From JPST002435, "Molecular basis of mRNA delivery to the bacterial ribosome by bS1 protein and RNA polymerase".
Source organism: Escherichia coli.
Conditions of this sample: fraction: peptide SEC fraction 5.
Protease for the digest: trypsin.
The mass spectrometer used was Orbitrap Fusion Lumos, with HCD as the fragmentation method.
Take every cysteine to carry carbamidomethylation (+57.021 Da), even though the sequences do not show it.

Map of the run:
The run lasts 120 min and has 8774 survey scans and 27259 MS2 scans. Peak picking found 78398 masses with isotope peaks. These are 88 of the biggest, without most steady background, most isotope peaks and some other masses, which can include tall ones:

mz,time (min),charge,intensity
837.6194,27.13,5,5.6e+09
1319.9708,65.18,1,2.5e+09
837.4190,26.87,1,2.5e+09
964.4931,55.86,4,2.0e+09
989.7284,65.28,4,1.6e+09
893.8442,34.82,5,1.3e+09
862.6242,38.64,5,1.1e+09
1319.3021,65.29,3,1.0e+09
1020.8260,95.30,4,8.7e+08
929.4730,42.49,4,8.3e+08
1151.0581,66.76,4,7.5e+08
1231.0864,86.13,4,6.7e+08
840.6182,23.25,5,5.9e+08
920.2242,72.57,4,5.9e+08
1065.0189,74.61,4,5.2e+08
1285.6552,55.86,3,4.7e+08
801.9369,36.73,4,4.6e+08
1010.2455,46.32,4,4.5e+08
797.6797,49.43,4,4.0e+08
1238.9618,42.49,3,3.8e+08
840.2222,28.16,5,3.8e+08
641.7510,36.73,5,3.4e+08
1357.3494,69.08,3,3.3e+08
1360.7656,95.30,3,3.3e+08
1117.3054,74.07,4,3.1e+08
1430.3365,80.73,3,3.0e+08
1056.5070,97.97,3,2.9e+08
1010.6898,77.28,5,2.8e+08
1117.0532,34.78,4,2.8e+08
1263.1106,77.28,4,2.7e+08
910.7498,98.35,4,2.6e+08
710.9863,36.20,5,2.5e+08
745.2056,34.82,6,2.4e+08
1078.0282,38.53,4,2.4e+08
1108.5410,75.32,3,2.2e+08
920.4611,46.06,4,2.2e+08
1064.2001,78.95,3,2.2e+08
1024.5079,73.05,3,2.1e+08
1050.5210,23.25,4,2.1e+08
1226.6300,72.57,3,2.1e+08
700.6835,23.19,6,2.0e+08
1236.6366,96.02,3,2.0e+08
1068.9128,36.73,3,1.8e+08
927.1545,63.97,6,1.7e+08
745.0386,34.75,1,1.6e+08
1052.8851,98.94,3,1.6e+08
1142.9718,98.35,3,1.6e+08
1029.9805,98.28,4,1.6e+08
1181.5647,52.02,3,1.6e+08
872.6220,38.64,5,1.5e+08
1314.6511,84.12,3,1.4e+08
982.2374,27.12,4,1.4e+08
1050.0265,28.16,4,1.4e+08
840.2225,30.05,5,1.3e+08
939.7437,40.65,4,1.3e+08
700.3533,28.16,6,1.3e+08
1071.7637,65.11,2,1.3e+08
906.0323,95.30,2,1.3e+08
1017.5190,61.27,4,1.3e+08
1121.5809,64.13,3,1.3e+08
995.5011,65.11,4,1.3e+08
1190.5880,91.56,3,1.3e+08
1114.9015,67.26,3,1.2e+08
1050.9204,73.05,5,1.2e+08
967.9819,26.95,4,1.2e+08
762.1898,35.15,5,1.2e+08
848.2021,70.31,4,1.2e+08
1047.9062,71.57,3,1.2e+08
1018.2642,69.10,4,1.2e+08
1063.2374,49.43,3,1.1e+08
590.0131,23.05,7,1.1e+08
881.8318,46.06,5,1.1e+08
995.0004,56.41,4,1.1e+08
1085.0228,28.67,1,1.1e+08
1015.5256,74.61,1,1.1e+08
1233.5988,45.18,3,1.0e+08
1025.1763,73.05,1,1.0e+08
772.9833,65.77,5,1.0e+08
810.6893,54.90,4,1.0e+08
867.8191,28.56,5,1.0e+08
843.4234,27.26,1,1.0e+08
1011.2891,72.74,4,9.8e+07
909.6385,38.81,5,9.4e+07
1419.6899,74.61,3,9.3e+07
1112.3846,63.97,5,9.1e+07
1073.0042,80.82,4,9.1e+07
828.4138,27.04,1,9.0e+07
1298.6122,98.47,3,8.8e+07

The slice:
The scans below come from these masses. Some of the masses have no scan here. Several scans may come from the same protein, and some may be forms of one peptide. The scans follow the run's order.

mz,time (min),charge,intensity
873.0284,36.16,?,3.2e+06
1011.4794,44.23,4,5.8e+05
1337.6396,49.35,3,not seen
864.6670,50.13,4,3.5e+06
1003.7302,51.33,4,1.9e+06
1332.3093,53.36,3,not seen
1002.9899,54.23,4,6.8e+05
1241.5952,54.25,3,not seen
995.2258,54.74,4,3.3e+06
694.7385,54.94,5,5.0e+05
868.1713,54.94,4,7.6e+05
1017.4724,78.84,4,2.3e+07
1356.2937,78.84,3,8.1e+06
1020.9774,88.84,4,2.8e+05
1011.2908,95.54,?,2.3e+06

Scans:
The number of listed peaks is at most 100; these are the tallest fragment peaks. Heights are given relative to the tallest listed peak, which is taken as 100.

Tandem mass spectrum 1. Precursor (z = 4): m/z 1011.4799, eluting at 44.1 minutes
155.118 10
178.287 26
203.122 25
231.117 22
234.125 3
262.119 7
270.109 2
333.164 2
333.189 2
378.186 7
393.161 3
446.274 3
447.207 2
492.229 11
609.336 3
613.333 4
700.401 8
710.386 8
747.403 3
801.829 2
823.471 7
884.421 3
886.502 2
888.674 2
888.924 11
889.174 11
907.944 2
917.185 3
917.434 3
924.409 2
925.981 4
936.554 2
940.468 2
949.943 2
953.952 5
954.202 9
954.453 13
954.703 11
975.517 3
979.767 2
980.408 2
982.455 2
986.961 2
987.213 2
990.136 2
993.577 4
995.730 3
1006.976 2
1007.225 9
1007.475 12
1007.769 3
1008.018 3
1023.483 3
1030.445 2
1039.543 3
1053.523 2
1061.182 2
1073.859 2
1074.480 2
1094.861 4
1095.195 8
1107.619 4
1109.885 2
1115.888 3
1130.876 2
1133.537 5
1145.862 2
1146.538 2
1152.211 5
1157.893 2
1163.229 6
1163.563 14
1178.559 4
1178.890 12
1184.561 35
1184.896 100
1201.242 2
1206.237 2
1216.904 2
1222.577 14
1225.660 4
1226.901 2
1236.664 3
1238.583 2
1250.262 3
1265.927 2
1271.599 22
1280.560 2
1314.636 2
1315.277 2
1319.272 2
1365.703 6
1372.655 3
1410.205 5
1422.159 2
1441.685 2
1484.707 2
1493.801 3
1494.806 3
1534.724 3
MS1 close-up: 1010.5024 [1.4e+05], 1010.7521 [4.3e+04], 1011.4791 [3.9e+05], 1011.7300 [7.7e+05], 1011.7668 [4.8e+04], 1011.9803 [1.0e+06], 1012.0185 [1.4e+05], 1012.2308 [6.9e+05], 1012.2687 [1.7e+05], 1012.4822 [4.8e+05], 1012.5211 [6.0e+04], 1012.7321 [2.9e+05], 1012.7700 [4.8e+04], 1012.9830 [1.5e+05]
Labelled peaks:
m/z 1184.896: y_31^3 13C
m/z 1184.561: y_31^3
m/z 203.122: a_2
m/z 231.117: b_2
m/z 1271.599: y_33^3
m/z 1222.577: y_32^3
m/z 954.453: y_33^4 13C2
m/z 1007.475: precursor-NH3^4 13C
m/z 492.229: b_4
m/z 954.703: y_33^4 13C3
m/z 1007.225: precursor-NH3^4
m/z 954.202: y_33^4 13C
m/z 1095.195: y_28^3 13C
m/z 710.386: y_6
m/z 378.186: b_3
m/z 823.471: y_7
m/z 1365.703: y_12
m/z 1152.211: y_30^3
m/z 953.952: y_33^4
m/z 1107.619: y_10
m/z 925.981: y_16^2
m/z 993.577: y_9
m/z 1094.861: y_28^3
m/z 1236.664: y_11
m/z 1023.483: y_26^3
m/z 609.336: y_5
m/z 975.517: y_17^2
m/z 446.274: y_4
m/z 747.403: y_13^2
m/z 1494.806: y_13 13C
m/z 1039.543: y_18^2
m/z 1493.801: y_13
m/z 1534.724: y_26^2
m/z 393.161: int(MFN)
m/z 917.434: y_32^4 13C
m/z 917.185: y_32^4
m/z 333.189: y_3
m/z 1314.636: y_22^2
m/z 1006.976: precursor-H2O^4
m/z 270.109: int(PGD)
m/z 1315.277: y_34^3
m/z 936.554: y_8
m/z 1061.182: y_27^3
Peptide: VMFNPGDTITSHDGW[Dioxidation]QM[Oxidation]QVEEVKEENGLLTYIGTR 80%
From: RNA polymerase-associated protein RapA (rapA, P60241), if the peptide is right

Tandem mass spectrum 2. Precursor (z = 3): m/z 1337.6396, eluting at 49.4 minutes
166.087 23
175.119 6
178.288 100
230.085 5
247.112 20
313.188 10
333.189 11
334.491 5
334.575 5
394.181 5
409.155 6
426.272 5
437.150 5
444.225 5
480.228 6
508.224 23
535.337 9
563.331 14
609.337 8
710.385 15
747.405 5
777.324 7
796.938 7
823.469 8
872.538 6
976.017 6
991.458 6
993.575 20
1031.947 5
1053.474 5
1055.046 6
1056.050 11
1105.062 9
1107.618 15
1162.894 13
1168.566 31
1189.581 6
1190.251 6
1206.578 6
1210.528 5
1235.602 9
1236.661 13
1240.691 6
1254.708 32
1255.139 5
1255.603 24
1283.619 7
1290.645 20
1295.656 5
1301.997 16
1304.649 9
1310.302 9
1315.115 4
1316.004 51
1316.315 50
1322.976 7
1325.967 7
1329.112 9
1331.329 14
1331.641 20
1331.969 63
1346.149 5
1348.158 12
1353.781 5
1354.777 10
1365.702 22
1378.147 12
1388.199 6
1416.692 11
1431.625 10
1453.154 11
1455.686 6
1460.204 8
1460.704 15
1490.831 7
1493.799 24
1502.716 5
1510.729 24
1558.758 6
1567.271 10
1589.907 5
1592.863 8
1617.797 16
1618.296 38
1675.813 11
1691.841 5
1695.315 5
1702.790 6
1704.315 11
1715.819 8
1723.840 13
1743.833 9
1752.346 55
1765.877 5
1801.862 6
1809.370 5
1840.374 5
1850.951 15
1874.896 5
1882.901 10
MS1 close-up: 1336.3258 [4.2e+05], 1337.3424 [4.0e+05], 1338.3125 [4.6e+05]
Labelled peaks:
m/z 1331.969: precursor-NH3^3
m/z 1752.346: y_31^2
m/z 1618.296: y_28^2 13C
m/z 1510.729: y_26^2
m/z 1255.603: y_33^3
m/z 1493.799: y_13
m/z 508.224: b_4
m/z 1365.702: y_12
m/z 247.112: b_2
m/z 1290.645: y_22^2
m/z 993.575: y_9
m/z 1331.641: precursor-H2O^3
m/z 1617.797: y_28^2
m/z 710.385: y_6
m/z 1460.704: y_25^2 13C
m/z 1850.951: y_16
m/z 1107.618: y_10
m/z 1236.661: y_11
m/z 1348.158: y_23^2
m/z 1416.692: y_24^2
m/z 333.189: y_3
m/z 1431.625: b_13
m/z 1882.901: y_33^2
m/z 1567.271: y_27^2
m/z 1743.833: y_31-NH3^2
m/z 1105.062: y_19^2
m/z 823.469: y_7
m/z 609.337: y_5
m/z 1592.863: y_14
m/z 1460.204: y_25^2
m/z 796.938: y_14^2
m/z 777.324: b_7
m/z 991.458: b_9
m/z 175.119: y_1
m/z 480.228: a_4
m/z 409.155: int(M[Oxidation]FN)
m/z 1206.578: y_32^3
m/z 1558.758: y_27-NH3^2
m/z 747.405: y_13^2
m/z 1809.370: y_32^2
m/z 394.181: b_3
m/z 1695.315: y_30-NH3^2
m/z 444.225: b_4-CH4SO
Peptide: VM[Oxidation]FNPGDTITSHDGWQMQVEEVKEENGLLTYIGTR 99%
From: RNA polymerase-associated protein RapA (rapA, P60241)

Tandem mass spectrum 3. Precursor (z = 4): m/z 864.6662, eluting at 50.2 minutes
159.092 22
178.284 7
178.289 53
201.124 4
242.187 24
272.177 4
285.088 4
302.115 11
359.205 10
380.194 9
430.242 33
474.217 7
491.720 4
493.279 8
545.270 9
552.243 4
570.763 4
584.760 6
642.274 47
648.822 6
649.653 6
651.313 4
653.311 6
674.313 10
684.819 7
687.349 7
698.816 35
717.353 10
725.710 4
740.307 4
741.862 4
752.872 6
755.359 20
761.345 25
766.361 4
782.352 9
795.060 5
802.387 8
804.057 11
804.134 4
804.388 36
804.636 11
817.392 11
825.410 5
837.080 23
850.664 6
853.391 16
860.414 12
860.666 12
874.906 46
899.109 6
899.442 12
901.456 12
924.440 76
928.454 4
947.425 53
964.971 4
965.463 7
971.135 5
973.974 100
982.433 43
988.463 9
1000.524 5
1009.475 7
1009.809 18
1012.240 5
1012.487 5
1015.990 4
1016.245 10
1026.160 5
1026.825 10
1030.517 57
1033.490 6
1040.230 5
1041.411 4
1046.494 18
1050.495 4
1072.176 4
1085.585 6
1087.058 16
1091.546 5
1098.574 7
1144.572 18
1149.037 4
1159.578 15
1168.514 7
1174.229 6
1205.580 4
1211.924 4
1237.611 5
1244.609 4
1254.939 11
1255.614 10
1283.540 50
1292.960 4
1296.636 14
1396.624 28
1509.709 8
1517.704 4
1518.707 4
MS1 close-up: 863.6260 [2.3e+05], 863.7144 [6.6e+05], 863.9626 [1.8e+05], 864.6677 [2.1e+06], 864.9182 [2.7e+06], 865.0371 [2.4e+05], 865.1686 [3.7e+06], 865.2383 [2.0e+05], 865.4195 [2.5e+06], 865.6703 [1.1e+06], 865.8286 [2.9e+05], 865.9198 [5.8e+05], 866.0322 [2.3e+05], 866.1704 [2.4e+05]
Labelled peaks:
m/z 973.974: y_17^2
m/z 924.440: y_16^2
m/z 1030.517: y_18^2
m/z 947.425: y_8
m/z 1283.540: b_10
m/z 642.274: b_10^2
m/z 874.906: y_15^2
m/z 982.433: b_8
m/z 698.816: b_11^2
m/z 430.242: y_4
m/z 1396.624: b_11
m/z 761.345: y_7
m/z 837.080: b_21^3
m/z 159.092: Imm-W
m/z 755.359: b_12^2
m/z 1009.809: b_25^3 13C
m/z 1144.572: y_20^2
m/z 1046.494: y_9
m/z 853.391: b_7
m/z 1087.058: y_19^2
m/z 1159.578: y_10
m/z 1296.636: y_11
m/z 899.442: b_22^3 13C
m/z 860.414: precursor-NH3^4
m/z 860.666: precursor-NH3^4 13C
m/z 817.392: y_14^2
m/z 804.057: b_20^3
m/z 302.115: int(WD)
m/z 717.353: y_12^2
m/z 674.313: y_6
m/z 359.205: y_3
m/z 545.270: y_5
m/z 988.463: y_25^3
m/z 380.194: b_3
m/z 782.352: b_6
m/z 493.279: b_4
m/z 1509.709: b_12
m/z 687.349: y_18^3
m/z 474.217: y_8^2
m/z 965.463: y_17-NH3^2
m/z 1168.514: b_9
m/z 1009.475: b_25^3
m/z 899.109: b_22^3
m/z 649.653: y_17^3
m/z 648.822: y_11^2
m/z 584.760: b_9^2
m/z 752.872: y_13^2
m/z 653.311: b_5
m/z 1237.611: y_21^2
m/z 1026.160: y_26^3
m/z 825.410: y_21^3
m/z 971.135: b_24^3
m/z 1205.580: b_20^2
m/z 491.720: b_8^2
m/z 1149.037: b_19^2
m/z 766.361: b_19^3
m/z 804.134: y_27^4
m/z 964.971: y_17-H2O^2
Peptide: LEHLCEAEWDLLVVDEAHHLVWSEDAPSR 99%
From: RNA polymerase-associated protein RapA (rapA, P60241)

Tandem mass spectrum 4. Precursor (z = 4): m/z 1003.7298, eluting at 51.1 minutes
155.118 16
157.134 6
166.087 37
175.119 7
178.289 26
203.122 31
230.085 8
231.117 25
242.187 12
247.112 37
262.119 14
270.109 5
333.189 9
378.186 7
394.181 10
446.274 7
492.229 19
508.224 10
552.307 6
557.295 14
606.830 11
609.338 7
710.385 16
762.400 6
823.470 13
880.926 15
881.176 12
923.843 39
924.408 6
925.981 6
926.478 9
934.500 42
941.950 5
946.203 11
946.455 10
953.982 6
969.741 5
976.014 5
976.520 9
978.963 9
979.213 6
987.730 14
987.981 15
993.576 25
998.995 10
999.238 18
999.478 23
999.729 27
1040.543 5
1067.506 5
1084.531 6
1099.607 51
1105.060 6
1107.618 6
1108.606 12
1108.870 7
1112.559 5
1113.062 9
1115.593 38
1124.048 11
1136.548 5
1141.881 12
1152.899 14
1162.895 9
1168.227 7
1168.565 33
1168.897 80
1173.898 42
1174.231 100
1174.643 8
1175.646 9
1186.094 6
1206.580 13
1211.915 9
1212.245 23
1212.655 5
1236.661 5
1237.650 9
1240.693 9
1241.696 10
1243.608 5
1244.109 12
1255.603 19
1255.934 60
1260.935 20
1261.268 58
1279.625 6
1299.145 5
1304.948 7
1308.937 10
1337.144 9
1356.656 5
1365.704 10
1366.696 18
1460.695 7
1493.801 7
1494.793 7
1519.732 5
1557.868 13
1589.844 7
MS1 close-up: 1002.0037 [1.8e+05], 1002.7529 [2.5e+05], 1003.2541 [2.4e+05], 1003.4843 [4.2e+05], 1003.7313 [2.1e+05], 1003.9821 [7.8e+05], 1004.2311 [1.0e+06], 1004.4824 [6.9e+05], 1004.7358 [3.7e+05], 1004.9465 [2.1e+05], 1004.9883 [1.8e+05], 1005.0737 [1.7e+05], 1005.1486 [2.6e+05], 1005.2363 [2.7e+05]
Against scan 2, the neutral mass is about 0.99 Da heavier. Shared peaks include scan 2's y_1, y_3, y_5, y_6, y_7 and y_9. Moved by the same mass: scan 2's y_10 to 1108.606, y_11 to 1237.650, y_12 to 1366.696, y_13 to 1494.793.
Labelled peaks:
m/z 1174.231: y_31^3
m/z 1261.268: y_33^3
m/z 1168.565: y_20-H2O^2
m/z 203.122: a_2
m/z 999.729: precursor-NH3^4 13C
m/z 231.117: b_2
m/z 993.576: y_9
m/z 1212.245: y_32^3
m/z 999.478: precursor-NH3^4
m/z 492.229: b_4
m/z 999.238: precursor-H2O^4
m/z 1366.696: y_12
m/z 710.385: y_6
m/z 987.981: precursor-CH4SO^4 13C
m/z 987.730: precursor-CH4SO^4
m/z 823.470: y_7
m/z 1141.881: y_30^3
m/z 1108.606: y_10
m/z 946.203: y_33^4
m/z 946.455: y_33^4 13C
m/z 333.189: y_3
m/z 976.520: y_17^2 13C
m/z 926.478: y_16^2
m/z 1237.650: y_11
m/z 978.963: y_34^4
m/z 1304.948: y_34^3
m/z 609.338: y_5
m/z 1494.793: y_13
m/z 175.119: y_1
m/z 378.186: b_3
m/z 446.274: y_4
m/z 1084.531: y_28^3
m/z 979.213: y_34^4 13C
m/z 1105.060: y_19-NH3^2
m/z 270.109: int(PGD)
m/z 1299.145: y_22^2
m/z 976.014: y_17^2
m/z 1356.656: y_23^2
Peptide: VMFNPGDTITSHDGWQM[Oxidation]QVEEVKEEN[Deamidated]GLLTYIGTR 70% / VM[Oxidation]FNPGDTITSHDGWQMQVEEVKEEN[Deamidated]GLLTYIGTR 15% / VMFNPGDTITSHDGW[Oxidation]QMQVEEVKEEN[Deamidated]GLLTYIGTR 10%
Localization is not certain.
From: RNA polymerase-associated protein RapA (rapA, P60241)

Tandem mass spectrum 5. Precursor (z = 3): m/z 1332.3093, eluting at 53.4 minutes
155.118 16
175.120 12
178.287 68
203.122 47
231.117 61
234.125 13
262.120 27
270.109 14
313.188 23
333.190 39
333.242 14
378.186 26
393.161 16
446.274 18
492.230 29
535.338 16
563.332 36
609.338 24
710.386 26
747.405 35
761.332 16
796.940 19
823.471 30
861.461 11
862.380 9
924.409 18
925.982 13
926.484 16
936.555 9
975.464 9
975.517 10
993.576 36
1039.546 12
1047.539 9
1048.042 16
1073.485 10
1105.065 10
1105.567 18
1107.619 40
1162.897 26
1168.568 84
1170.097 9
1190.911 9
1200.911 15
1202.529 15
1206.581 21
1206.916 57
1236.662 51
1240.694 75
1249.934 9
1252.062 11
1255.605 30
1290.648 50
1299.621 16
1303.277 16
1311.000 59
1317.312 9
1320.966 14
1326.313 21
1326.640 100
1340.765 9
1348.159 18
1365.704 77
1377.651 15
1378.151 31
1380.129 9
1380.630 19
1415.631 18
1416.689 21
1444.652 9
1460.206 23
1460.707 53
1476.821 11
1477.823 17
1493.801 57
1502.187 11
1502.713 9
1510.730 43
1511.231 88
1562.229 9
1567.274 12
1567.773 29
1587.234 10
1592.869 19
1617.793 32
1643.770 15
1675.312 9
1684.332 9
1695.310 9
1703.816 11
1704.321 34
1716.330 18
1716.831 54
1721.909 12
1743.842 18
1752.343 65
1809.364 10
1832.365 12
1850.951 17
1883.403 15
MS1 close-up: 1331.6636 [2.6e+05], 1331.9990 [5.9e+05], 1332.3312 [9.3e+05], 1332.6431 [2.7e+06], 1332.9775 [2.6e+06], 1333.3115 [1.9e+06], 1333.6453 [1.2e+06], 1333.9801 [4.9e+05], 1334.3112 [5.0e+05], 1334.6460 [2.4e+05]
Relative to scan 2, this peptide measures about 15.99 Da lighter. Shared peaks include that scan's y_25^2, y_26^2, y_27^2, y_28^2, y_31^2, y_32^2, y_32^3 and y_33^3. Shifted by that mass: scan 2's b_2 to 231.117, b_3 to 378.186, b_4 to 492.230, b_7 to 761.332, b_9 to 975.464.
Labelled peaks:
m/z 1326.640: precursor-NH3^3
m/z 1511.231: y_26^2 13C
m/z 1365.704: y_12
m/z 1752.343: y_31^2
m/z 231.117: b_2
m/z 1493.801: y_13
m/z 1206.916: y_32^3 13C
m/z 1460.707: y_25^2 13C
m/z 1236.662: y_11
m/z 1290.648: y_22^2
m/z 203.122: a_2
m/z 1510.730: y_26^2
m/z 1107.619: y_10
m/z 333.190: y_3
m/z 993.576: y_9
m/z 747.405: y_13^2
m/z 1704.321: y_30^2 13C
m/z 1617.793: y_28^2
m/z 1255.605: y_33^3
m/z 823.471: y_7
m/z 1567.773: y_27^2 13C
m/z 492.230: b_4
m/z 262.120: int(FN)
m/z 710.386: y_6
m/z 378.186: b_3
m/z 609.338: y_5
m/z 1460.206: y_25^2
m/z 1416.689: y_24^2
m/z 1206.581: y_32^3
m/z 1326.313: precursor-H2O^3
m/z 1592.869: y_14
m/z 1380.630: b_24^2 13C
m/z 796.940: y_14^2
m/z 1743.842: y_31-NH3^2
m/z 1348.159: y_23^2
m/z 1415.631: b_13
m/z 446.274: y_4
m/z 1105.567: y_19^2 13C
m/z 1850.951: y_16
m/z 926.484: y_16^2 13C
m/z 393.161: int(MFN)
m/z 761.332: b_7
m/z 270.109: int(PGD)
m/z 234.125: int(FN-CO)
m/z 925.982: y_16^2
m/z 1567.274: y_27^2
m/z 1721.909: y_15
m/z 1039.546: y_18^2
m/z 175.120: y_1
m/z 861.461: y_15^2
m/z 1703.816: y_30^2
m/z 1105.065: y_19^2
m/z 975.517: y_17^2
m/z 1809.364: y_32^2
m/z 862.380: b_8
m/z 1695.310: y_30-NH3^2
m/z 936.555: y_8
m/z 1444.652: b_25^2
m/z 975.464: b_9
m/z 1380.129: b_24^2
m/z 1675.312: y_29^2
Peptide: VMFNPGDTITSHDGWQMQVEEVKEENGLLTYIGTR 99%
From: RNA polymerase-associated protein RapA (rapA, P60241)
Looks chimeric with: AIQLHPLVCAAYNADFDGDQM[Oxidation]AVHVPLTLEAQLEAR [z=3] - b_3 313.188, b_5 563.332, y_11 1240.694, y_13 1476.821

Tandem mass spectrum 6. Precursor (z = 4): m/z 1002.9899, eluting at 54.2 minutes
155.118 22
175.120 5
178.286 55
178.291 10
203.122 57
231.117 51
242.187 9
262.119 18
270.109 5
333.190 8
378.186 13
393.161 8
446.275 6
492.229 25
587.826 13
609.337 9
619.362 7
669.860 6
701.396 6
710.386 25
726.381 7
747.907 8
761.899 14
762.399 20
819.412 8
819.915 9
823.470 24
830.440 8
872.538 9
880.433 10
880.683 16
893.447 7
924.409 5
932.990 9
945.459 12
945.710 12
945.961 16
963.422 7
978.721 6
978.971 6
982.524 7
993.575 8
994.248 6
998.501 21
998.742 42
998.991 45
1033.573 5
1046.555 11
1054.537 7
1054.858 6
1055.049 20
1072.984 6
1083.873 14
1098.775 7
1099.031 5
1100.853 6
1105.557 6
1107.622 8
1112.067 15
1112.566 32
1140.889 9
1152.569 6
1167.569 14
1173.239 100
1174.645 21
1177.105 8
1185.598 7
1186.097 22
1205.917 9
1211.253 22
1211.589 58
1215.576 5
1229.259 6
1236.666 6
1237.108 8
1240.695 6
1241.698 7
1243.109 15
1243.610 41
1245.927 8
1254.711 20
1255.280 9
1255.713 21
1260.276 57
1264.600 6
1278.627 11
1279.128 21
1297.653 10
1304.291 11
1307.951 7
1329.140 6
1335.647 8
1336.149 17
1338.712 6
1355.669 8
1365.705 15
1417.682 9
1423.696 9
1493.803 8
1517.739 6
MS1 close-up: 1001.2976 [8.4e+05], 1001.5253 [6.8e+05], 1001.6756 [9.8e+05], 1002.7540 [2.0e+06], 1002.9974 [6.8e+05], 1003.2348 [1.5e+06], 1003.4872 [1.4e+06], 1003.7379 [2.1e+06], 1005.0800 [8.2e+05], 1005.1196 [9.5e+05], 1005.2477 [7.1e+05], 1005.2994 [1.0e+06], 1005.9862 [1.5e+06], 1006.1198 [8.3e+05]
Labelled peaks:
m/z 1173.239: y_31^3
m/z 1211.589: y_32^3 13C
m/z 1260.276: y_33^3
m/z 203.122: a_2
m/z 231.117: b_2
m/z 1112.566: y_19^2 13C
m/z 710.386: y_6
m/z 492.229: b_4
m/z 823.470: y_7
m/z 1211.253: y_32^3
m/z 945.961: y_33^4 13C2
m/z 1365.705: y_12
m/z 1112.067: y_19^2
m/z 378.186: b_3
m/z 945.710: y_33^4 13C
m/z 945.459: y_33^4
m/z 1046.555: y_18^2
m/z 1297.653: y_22^2
m/z 932.990: y_16^2
m/z 609.337: y_5
m/z 1140.889: y_30^3
m/z 1423.696: y_24^2
m/z 393.161: int(MFN)
m/z 1107.622: y_10
m/z 993.575: y_9
m/z 333.190: y_3
m/z 1493.803: y_13
m/z 982.524: y_17^2
m/z 1517.739: y_26^2
m/z 446.275: y_4
m/z 1072.984: b_19^2
m/z 1236.666: y_11
m/z 175.120: y_1
m/z 270.109: int(PGD)
Peptide: VMFNPGDTITSHDGWQMQVE[Methyl]EVKEENGLLTYIGTR 45% / VMFNPGDTITSHDGWQMQVEE[Methyl]VKEENGLLTYIGTR 45%
Localization is not certain.
From: RNA polymerase-associated protein RapA (rapA, P60241)

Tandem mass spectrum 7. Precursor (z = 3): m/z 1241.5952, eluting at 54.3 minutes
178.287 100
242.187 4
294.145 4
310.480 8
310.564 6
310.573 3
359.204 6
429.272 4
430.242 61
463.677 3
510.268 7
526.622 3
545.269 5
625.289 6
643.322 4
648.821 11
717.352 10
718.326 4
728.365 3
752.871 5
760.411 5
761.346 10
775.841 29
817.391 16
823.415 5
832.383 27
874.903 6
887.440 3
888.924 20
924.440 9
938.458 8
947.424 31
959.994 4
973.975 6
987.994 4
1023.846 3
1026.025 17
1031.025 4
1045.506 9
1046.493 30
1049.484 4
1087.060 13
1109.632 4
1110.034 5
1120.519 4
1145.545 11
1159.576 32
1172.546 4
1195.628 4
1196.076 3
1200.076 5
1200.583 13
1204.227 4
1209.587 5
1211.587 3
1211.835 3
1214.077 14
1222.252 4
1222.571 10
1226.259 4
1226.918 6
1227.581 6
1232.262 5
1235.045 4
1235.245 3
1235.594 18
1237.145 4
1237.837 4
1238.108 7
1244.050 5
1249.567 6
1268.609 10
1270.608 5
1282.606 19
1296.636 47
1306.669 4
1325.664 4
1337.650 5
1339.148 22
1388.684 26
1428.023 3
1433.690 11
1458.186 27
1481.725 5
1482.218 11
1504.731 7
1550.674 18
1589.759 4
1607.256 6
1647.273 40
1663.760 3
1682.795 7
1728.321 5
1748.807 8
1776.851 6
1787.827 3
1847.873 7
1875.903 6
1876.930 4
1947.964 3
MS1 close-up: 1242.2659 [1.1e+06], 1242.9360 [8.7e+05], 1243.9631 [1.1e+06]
Relative to scan 3, this peptide measures about 267.13 Da heavier. The peaks in common include that scan's y_11^2, y_12^2, y_13^2, y_14^2, y_15^2, y_16^2, y_17^2 and y_19^2. Shifted by that mass, divided by the ion's charge: that scan's b_4 to 760.411 (b_6 here), b_6 to 1049.484 (b_8 here), b_7 to 1120.519 (b_9 here), b_8 to 1249.567 (b_10 here), b_8^2 to 625.289 (b_10^2 here).
Labelled peaks:
m/z 430.242: y_4
m/z 1296.636: y_11
m/z 1647.273: b_27^2
m/z 1159.576: y_10
m/z 947.424: y_8
m/z 1046.493: y_9
m/z 775.841: b_12^2
m/z 832.383: b_13^2
m/z 1388.684: b_23^2
m/z 1339.148: b_22^2
m/z 888.924: b_14^2
m/z 1282.606: b_21^2
m/z 1235.594: precursor-H2O^3
m/z 1550.674: b_12
m/z 817.391: y_14^2
m/z 1214.077: b_20^2
m/z 1087.060: y_19^2
m/z 1433.690: y_12
m/z 1482.218: b_24^2 13C
m/z 648.821: y_11^2
m/z 1145.545: b_19^2
m/z 761.346: y_7
m/z 717.352: y_12^2
m/z 924.440: y_16^2
m/z 1045.506: b_17^2
m/z 938.458: b_15^2
m/z 1748.807: y_15
m/z 1847.873: y_16
m/z 510.268: b_4
m/z 1682.795: b_28^2
m/z 1504.731: y_13
m/z 359.204: y_3
m/z 625.289: b_10^2
m/z 1776.851: b_14
m/z 1249.567: b_10
m/z 973.975: y_17^2
m/z 1875.903: b_15
m/z 874.903: y_15^2
m/z 1607.256: y_27^2
m/z 1481.725: b_24^2
m/z 1728.321: y_29^2
m/z 760.411: b_6
m/z 1110.034: b_18^2
m/z 1337.650: y_23^2
m/z 545.269: y_5
m/z 752.871: y_13^2
m/z 1049.484: b_8
m/z 718.326: b_11^2
m/z 1589.759: b_26^2
m/z 987.994: b_16^2
m/z 1120.519: b_9
m/z 1663.760: b_13
Peptide: [Gln->pyro-Glu]-QRLEHLCEAEWDLLVVDEAHHLVWSEDAPSR 99%
From: RNA polymerase-associated protein RapA (rapA, P60241)

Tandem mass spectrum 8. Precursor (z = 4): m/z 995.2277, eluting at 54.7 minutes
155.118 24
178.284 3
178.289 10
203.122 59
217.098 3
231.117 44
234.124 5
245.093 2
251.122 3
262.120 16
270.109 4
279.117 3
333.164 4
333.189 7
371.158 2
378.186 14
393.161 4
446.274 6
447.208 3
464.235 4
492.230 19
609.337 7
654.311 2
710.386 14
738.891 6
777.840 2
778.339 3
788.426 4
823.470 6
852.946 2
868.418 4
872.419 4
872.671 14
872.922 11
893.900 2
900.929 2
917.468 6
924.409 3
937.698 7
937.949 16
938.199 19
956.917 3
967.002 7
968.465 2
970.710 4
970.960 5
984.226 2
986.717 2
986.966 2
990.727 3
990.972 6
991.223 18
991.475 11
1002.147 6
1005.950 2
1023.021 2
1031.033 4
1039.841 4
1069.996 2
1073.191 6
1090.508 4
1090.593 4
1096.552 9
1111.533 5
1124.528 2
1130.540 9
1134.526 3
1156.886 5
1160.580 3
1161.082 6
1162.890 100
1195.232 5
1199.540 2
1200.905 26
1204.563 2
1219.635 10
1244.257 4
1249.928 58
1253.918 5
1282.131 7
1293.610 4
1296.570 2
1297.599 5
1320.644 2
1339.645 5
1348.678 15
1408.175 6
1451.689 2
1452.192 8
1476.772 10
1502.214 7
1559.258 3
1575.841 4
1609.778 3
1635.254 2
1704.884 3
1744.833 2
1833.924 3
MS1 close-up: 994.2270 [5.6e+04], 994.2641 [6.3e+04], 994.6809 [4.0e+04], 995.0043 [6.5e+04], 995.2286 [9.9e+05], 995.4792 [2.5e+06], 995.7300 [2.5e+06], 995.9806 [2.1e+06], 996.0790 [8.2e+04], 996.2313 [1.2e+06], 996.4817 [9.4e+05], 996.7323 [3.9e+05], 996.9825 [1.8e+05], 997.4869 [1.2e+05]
Against scan 5, this peptide measures about 17.02 Da lighter. Recurring here: that scan's b_2, b_3, b_4, y_3, y_4, y_5, y_6 and y_7. Shifted by that mass, divided by the ion's charge: that scan's y_10 to 1090.593, y_11 to 1219.635, y_12 to 1348.678, y_13 to 1476.772, y_13^2 to 738.891.
Labelled peaks:
m/z 1162.890: y_31^3
m/z 203.122: a_2
m/z 1249.928: y_33^3
m/z 231.117: b_2
m/z 1200.905: y_32^3
m/z 492.230: b_4
m/z 938.199: y_33^4 13C2
m/z 991.223: precursor-NH3^4 13C
m/z 937.949: y_33^4 13C
m/z 262.120: int(FN)
m/z 1348.678: y_12
m/z 378.186: b_3
m/z 710.386: y_6
m/z 991.475: precursor-NH3^4 13C2
m/z 1219.635: y_11
m/z 1476.772: y_13
m/z 1096.552: y_19^2
m/z 1130.540: y_30^3
m/z 1452.192: y_25^2 13C
m/z 967.002: y_17^2
m/z 333.189: y_3
m/z 1502.214: y_26^2
m/z 1282.131: y_22^2
m/z 609.337: y_5
m/z 937.698: y_33^4
m/z 990.972: precursor-NH3^4
m/z 446.274: y_4
m/z 738.891: y_13^2
m/z 917.468: y_16^2
m/z 1073.191: y_28^3
m/z 1161.082: y_20^2 13C
m/z 823.470: y_7
m/z 1408.175: y_24^2
m/z 1111.533: y_29^3
m/z 1339.645: y_23^2
m/z 234.124: int(FN-CO)
m/z 393.161: int(MFN)
m/z 1090.593: y_10
m/z 788.426: y_14^2
m/z 1293.610: y_34^3
m/z 270.109: int(PGD)
m/z 1031.033: y_18^2
m/z 1575.841: y_14
m/z 464.235: a_4
m/z 1160.580: y_20^2
m/z 990.727: precursor-H2O^4
m/z 251.122: int(MF-CO)
m/z 1833.924: y_16
m/z 1704.884: y_15
m/z 279.117: int(MF)
m/z 1451.689: y_25^2
m/z 900.929: y_32^4
m/z 852.946: y_15^2
m/z 371.158: int(PGDT)
m/z 893.900: b_16^2
Peptide: VMFNPGDTITSHDGWQMQVEEVKEEN[Ammonia-loss]GLLTYIGTR 70%
From: RNA polymerase-associated protein RapA (rapA, P60241), if the peptide is right

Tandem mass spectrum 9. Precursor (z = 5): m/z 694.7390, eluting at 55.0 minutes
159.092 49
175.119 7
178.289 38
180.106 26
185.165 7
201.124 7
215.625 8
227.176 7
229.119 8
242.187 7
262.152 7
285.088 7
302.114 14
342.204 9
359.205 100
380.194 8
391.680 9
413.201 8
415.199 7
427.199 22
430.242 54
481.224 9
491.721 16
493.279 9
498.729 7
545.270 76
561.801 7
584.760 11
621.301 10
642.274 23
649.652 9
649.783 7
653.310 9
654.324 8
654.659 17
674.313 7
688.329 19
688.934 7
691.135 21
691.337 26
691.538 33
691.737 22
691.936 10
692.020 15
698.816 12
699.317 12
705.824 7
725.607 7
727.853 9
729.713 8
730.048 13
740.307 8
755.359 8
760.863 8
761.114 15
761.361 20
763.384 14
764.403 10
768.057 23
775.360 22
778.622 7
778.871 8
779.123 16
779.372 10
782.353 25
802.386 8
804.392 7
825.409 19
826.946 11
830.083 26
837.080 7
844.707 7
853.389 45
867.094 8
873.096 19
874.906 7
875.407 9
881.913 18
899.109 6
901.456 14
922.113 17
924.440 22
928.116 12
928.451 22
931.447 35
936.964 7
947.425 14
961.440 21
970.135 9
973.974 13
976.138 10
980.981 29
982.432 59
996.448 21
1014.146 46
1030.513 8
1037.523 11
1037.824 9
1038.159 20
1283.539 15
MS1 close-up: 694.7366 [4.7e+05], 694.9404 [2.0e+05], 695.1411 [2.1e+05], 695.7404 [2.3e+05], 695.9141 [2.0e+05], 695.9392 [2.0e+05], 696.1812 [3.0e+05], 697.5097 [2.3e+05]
Against scan 3, this peptide measures about 14.02 Da heavier. Recurring here: scan 3's b_10^2, b_11^2, b_12^2, b_21^3, b_22^3, y_3, y_4 and y_5. Moved by the same mass, divided by the ion's charge: scan 3's b_25^3 to 1014.146, y_6 to 688.329, y_7 to 775.360, y_8 to 961.440, y_8^2 to 481.224.
Labelled peaks:
m/z 359.205: y_3
m/z 545.270: y_5
m/z 982.432: b_8
m/z 430.242: y_4
m/z 159.092: Imm-W
m/z 1014.146: b_25^3
m/z 853.389: b_7
m/z 931.447: y_16^2
m/z 691.538: precursor-NH3^5 13C
m/z 980.981: y_17^2
m/z 830.083: y_21^3
m/z 180.106: y_3^2
m/z 691.337: precursor-NH3^5
m/z 782.353: b_6
m/z 642.274: b_10^2
m/z 768.057: y_20^3
m/z 928.451: b_23^3 13C
m/z 691.737: precursor-NH3^5 13C2
m/z 427.199: b_7^2
m/z 775.360: y_7
m/z 961.440: y_8
m/z 691.135: precursor-H2O^5
m/z 1038.159: b_26^3 13C
m/z 873.096: y_22^3
m/z 688.329: y_6
m/z 881.913: y_15^2
m/z 654.659: y_17^3 13C
m/z 491.721: b_8^2
m/z 1283.539: b_10
m/z 692.020: y_18^3
m/z 302.114: int(WD)
m/z 730.048: y_19^3 13C
m/z 928.116: b_23^3
m/z 699.317: b_11^2 13C
m/z 698.816: b_11^2
m/z 584.760: b_9^2
m/z 1037.523: y_18^2
m/z 621.301: y_16^3
m/z 691.936: precursor-NH3^5 13C3
m/z 653.310: b_5
m/z 342.204: int(DLL)
m/z 1037.824: b_26^3
m/z 391.680: b_6^2
m/z 493.279: b_4
m/z 481.224: y_8^2
m/z 729.713: y_19^3
m/z 654.324: y_17^3
m/z 755.359: b_12^2
m/z 215.625: y_4^2
m/z 380.194: b_3
m/z 229.119: int(DL)
m/z 837.080: b_21^3
m/z 262.152: y_2
m/z 175.119: y_1
m/z 415.199: int(WDL)
m/z 227.176: int(LL)
m/z 201.124: int(DL-CO)
m/z 899.109: b_22^3
Peptide: LEHLCEAEWDLLVVDEAHHLVWSE[Methyl]DAPSR 85%
From: RNA polymerase-associated protein RapA (rapA, P60241)

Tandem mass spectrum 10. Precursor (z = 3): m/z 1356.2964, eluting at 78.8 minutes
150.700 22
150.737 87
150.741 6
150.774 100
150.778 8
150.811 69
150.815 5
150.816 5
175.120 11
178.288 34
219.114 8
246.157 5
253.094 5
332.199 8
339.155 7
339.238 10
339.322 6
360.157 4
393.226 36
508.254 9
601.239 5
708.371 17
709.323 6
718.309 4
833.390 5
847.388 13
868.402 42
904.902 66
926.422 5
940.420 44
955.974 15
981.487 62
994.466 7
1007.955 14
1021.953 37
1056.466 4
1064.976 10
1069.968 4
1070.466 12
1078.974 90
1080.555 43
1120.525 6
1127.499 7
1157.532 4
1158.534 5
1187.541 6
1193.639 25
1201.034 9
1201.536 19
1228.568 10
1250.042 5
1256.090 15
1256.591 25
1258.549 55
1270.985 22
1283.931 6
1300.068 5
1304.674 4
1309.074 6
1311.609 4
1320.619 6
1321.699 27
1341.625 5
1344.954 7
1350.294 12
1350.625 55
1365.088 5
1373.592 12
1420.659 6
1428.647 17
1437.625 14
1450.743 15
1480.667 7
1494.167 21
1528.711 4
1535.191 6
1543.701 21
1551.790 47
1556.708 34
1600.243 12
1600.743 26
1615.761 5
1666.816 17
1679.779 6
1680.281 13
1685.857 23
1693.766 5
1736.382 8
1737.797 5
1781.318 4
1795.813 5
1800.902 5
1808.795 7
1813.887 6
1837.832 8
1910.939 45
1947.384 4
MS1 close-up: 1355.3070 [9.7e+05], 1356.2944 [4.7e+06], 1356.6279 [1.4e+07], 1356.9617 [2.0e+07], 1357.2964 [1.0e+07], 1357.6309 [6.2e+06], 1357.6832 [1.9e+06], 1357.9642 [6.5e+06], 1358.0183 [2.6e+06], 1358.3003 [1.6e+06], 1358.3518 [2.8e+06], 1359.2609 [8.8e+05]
Labelled peaks:
m/z 1078.974: b_18^2
m/z 904.902: b_15^2
m/z 981.487: y_8
m/z 1258.549: b_21^2
m/z 1350.625: precursor-NH3^3
m/z 1551.790: y_13
m/z 1910.939: y_16
m/z 940.420: b_16^2
m/z 1080.555: y_9
m/z 868.402: y_7
m/z 1021.953: b_17^2
m/z 393.226: y_3
m/z 1556.708: b_13
m/z 1321.699: y_11
m/z 1600.743: b_27^2 13C
m/z 1193.639: y_10
m/z 1256.591: y_21^2 13C
m/z 1494.167: b_25^2
m/z 1543.701: b_26^2
m/z 1201.536: b_20^2 13C
m/z 1428.647: b_12
m/z 1666.816: y_14
m/z 708.371: y_6
m/z 1450.743: y_12
m/z 955.974: y_16^2
m/z 1256.090: y_21^2
m/z 1437.625: b_24^2
m/z 847.388: b_14^2
m/z 1680.281: y_28^2 13C
m/z 1350.294: precursor-H2O^3
m/z 1373.592: b_23^2
m/z 1600.243: b_27^2
m/z 1070.466: b_18-NH3^2
m/z 175.120: y_1
m/z 1228.568: b_10
m/z 1201.034: b_20^2
m/z 508.254: y_4
m/z 1837.832: b_31^2
m/z 219.114: b_2
m/z 332.199: b_3
m/z 1127.499: b_19^2
m/z 994.466: b_8
m/z 1808.795: b_15
m/z 1309.074: b_22^2
m/z 709.323: b_6
m/z 1813.887: y_15
m/z 1679.779: y_28^2
m/z 1535.191: b_26-NH3^2
m/z 253.094: int(HD)
m/z 1693.766: b_14
m/z 1300.068: b_22-H2O^2
m/z 1250.042: b_21-NH3^2
m/z 1365.088: b_23-NH3^2
m/z 1158.534: b_9 13C
m/z 246.157: y_2
m/z 718.309: int(PFDTEQ)
m/z 1069.968: b_18-H2O^2
m/z 1304.674: y_11-NH3
m/z 1311.609: y_22-NH3^2
m/z 1157.532: b_9
m/z 360.157: int(PFD)
m/z 1528.711: a_13
Peptide: FALFDDERYAEAQHDAYNPFDTEQLVICSLDFAR 99%
From: RNA polymerase-associated protein RapA (rapA, P60241)

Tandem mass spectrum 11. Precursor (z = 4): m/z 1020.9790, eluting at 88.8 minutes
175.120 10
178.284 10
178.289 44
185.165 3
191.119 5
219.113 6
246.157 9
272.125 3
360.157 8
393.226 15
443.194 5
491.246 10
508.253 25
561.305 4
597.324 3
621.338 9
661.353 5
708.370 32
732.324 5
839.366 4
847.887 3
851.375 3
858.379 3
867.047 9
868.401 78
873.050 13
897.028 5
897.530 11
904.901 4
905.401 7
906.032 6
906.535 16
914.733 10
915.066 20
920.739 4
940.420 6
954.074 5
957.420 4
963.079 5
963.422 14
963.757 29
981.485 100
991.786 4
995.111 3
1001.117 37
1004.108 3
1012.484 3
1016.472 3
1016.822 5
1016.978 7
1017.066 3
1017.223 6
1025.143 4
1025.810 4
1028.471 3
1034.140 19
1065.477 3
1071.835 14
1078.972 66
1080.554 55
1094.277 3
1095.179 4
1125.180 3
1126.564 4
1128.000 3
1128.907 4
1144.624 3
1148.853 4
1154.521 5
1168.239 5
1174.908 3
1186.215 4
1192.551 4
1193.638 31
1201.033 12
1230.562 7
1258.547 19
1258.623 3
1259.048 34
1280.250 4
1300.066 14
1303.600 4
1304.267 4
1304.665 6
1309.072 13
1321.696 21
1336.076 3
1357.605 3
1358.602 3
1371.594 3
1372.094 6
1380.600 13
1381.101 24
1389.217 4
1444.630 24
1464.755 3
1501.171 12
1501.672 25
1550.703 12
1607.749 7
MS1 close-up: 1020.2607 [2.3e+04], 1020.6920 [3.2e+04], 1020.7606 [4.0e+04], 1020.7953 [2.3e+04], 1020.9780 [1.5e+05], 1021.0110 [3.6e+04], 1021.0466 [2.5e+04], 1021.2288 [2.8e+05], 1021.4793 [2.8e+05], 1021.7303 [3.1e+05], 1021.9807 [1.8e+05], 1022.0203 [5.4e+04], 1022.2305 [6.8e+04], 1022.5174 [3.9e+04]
Relative to scan 10, the neutral mass is about 14.02 Da heavier. Shared peaks include that scan's y_3, y_4, y_6, y_7, y_8, y_9, y_10 and y_11. Shifted by that mass, divided by the ion's charge: scan 10's b_23^2 to 1380.600, b_24^2 to 1444.630, b_25^2 to 1501.171, b_26^2 to 1550.703, y_12 to 1464.755.
Labelled peaks:
m/z 981.485: y_8
m/z 868.401: y_7
m/z 1078.972: b_18^2
m/z 1080.554: y_9
m/z 1001.117: b_25^3
m/z 1259.048: b_21^2 13C
m/z 708.370: y_6
m/z 1193.638: y_10
m/z 963.757: b_24^3 13C
m/z 1501.672: b_25^2 13C
m/z 508.253: y_4
m/z 1381.101: b_23^2 13C
m/z 1444.630: b_24^2
m/z 1321.696: y_11
m/z 1034.140: b_26^3
m/z 1258.547: b_21^2
m/z 393.226: y_3
m/z 1071.835: b_27^3
m/z 1300.066: b_22-H2O^2
m/z 963.422: b_24^3
m/z 1309.072: b_22^2
m/z 873.050: b_22^3
m/z 1380.600: b_23^2
m/z 1550.703: b_26^2
m/z 1501.171: b_25^2
m/z 1201.033: b_20^2
m/z 491.246: y_8^2
m/z 175.120: y_1
m/z 246.157: y_2
m/z 621.338: y_5
m/z 360.157: int(PFD)
m/z 905.401: b_15^2 13C
m/z 219.113: b_2
m/z 1304.665: y_11-NH3
m/z 1372.094: b_23-NH3^2
m/z 940.420: b_16^2
m/z 732.324: int(PFDTE[Methyl]Q)
m/z 191.119: a_2
m/z 661.353: y_11^2
m/z 839.366: b_21^3
m/z 904.901: b_15^2
m/z 920.739: b_23^3
m/z 851.375: y_7-NH3
m/z 1358.602: b_11 13C
m/z 1371.594: b_23-H2O^2
m/z 1464.755: y_12
m/z 272.125: int(E[Methyl]Q)
m/z 1016.472: precursor-H2O^4
m/z 1357.605: b_11
m/z 1125.180: b_28^3
m/z 597.324: y_10^2
Peptide: FALFDDERYAEAQHDAYNPFDTE[Methyl]QLVICSLDFAR 90%
From: RNA polymerase-associated protein RapA (rapA, P60241)

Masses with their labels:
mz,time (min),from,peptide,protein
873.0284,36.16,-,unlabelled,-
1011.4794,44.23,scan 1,VMFNPGDTITSHDGW[Dioxidation]QM[Oxidation]QVEEVKEENGLLTYIGTR (uncertain),"rapA, if the peptide is right"
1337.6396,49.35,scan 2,VM[Oxidation]FNPGDTITSHDGWQMQVEEVKEENGLLTYIGTR,rapA
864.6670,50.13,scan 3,LEHLCEAEWDLLVVDEAHHLVWSEDAPSR,rapA
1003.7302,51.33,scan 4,VMFNPGDTITSHDGWQM[Oxidation]QVEEVKEEN[Deamidated]GLLTYIGTR (site uncertain),rapA
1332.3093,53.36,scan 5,VMFNPGDTITSHDGWQMQVEEVKEENGLLTYIGTR,rapA
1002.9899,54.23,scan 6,VMFNPGDTITSHDGWQMQVE[Methyl]EVKEENGLLTYIGTR (site uncertain),rapA
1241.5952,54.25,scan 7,[Gln->pyro-Glu]-QRLEHLCEAEWDLLVVDEAHHLVWSEDAPSR,rapA
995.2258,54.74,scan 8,VMFNPGDTITSHDGWQMQVEEVKEEN[Ammonia-loss]GLLTYIGTR (uncertain),"rapA, if the peptide is right"
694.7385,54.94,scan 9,LEHLCEAEWDLLVVDEAHHLVWSE[Methyl]DAPSR,rapA
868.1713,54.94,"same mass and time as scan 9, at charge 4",LEHLCEAEWDLLVVDEAHHLVWSE[Methyl]DAPSR,rapA
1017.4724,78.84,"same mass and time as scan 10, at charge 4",FALFDDERYAEAQHDAYNPFDTEQLVICSLDFAR,rapA
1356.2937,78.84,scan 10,FALFDDERYAEAQHDAYNPFDTEQLVICSLDFAR,rapA
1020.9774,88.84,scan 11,FALFDDERYAEAQHDAYNPFDTE[Methyl]QLVICSLDFAR,rapA
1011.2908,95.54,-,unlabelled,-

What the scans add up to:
- Scans 2, 3, 4, 5, 6, 7, 9, 10 and 11: 4 peptides of RNA polymerase-associated protein RapA (rapA, P60241). These scans cover residues 53-87, 227-260 and 264-294 of its 968 residues. Scans 1 and 8 may belong here too.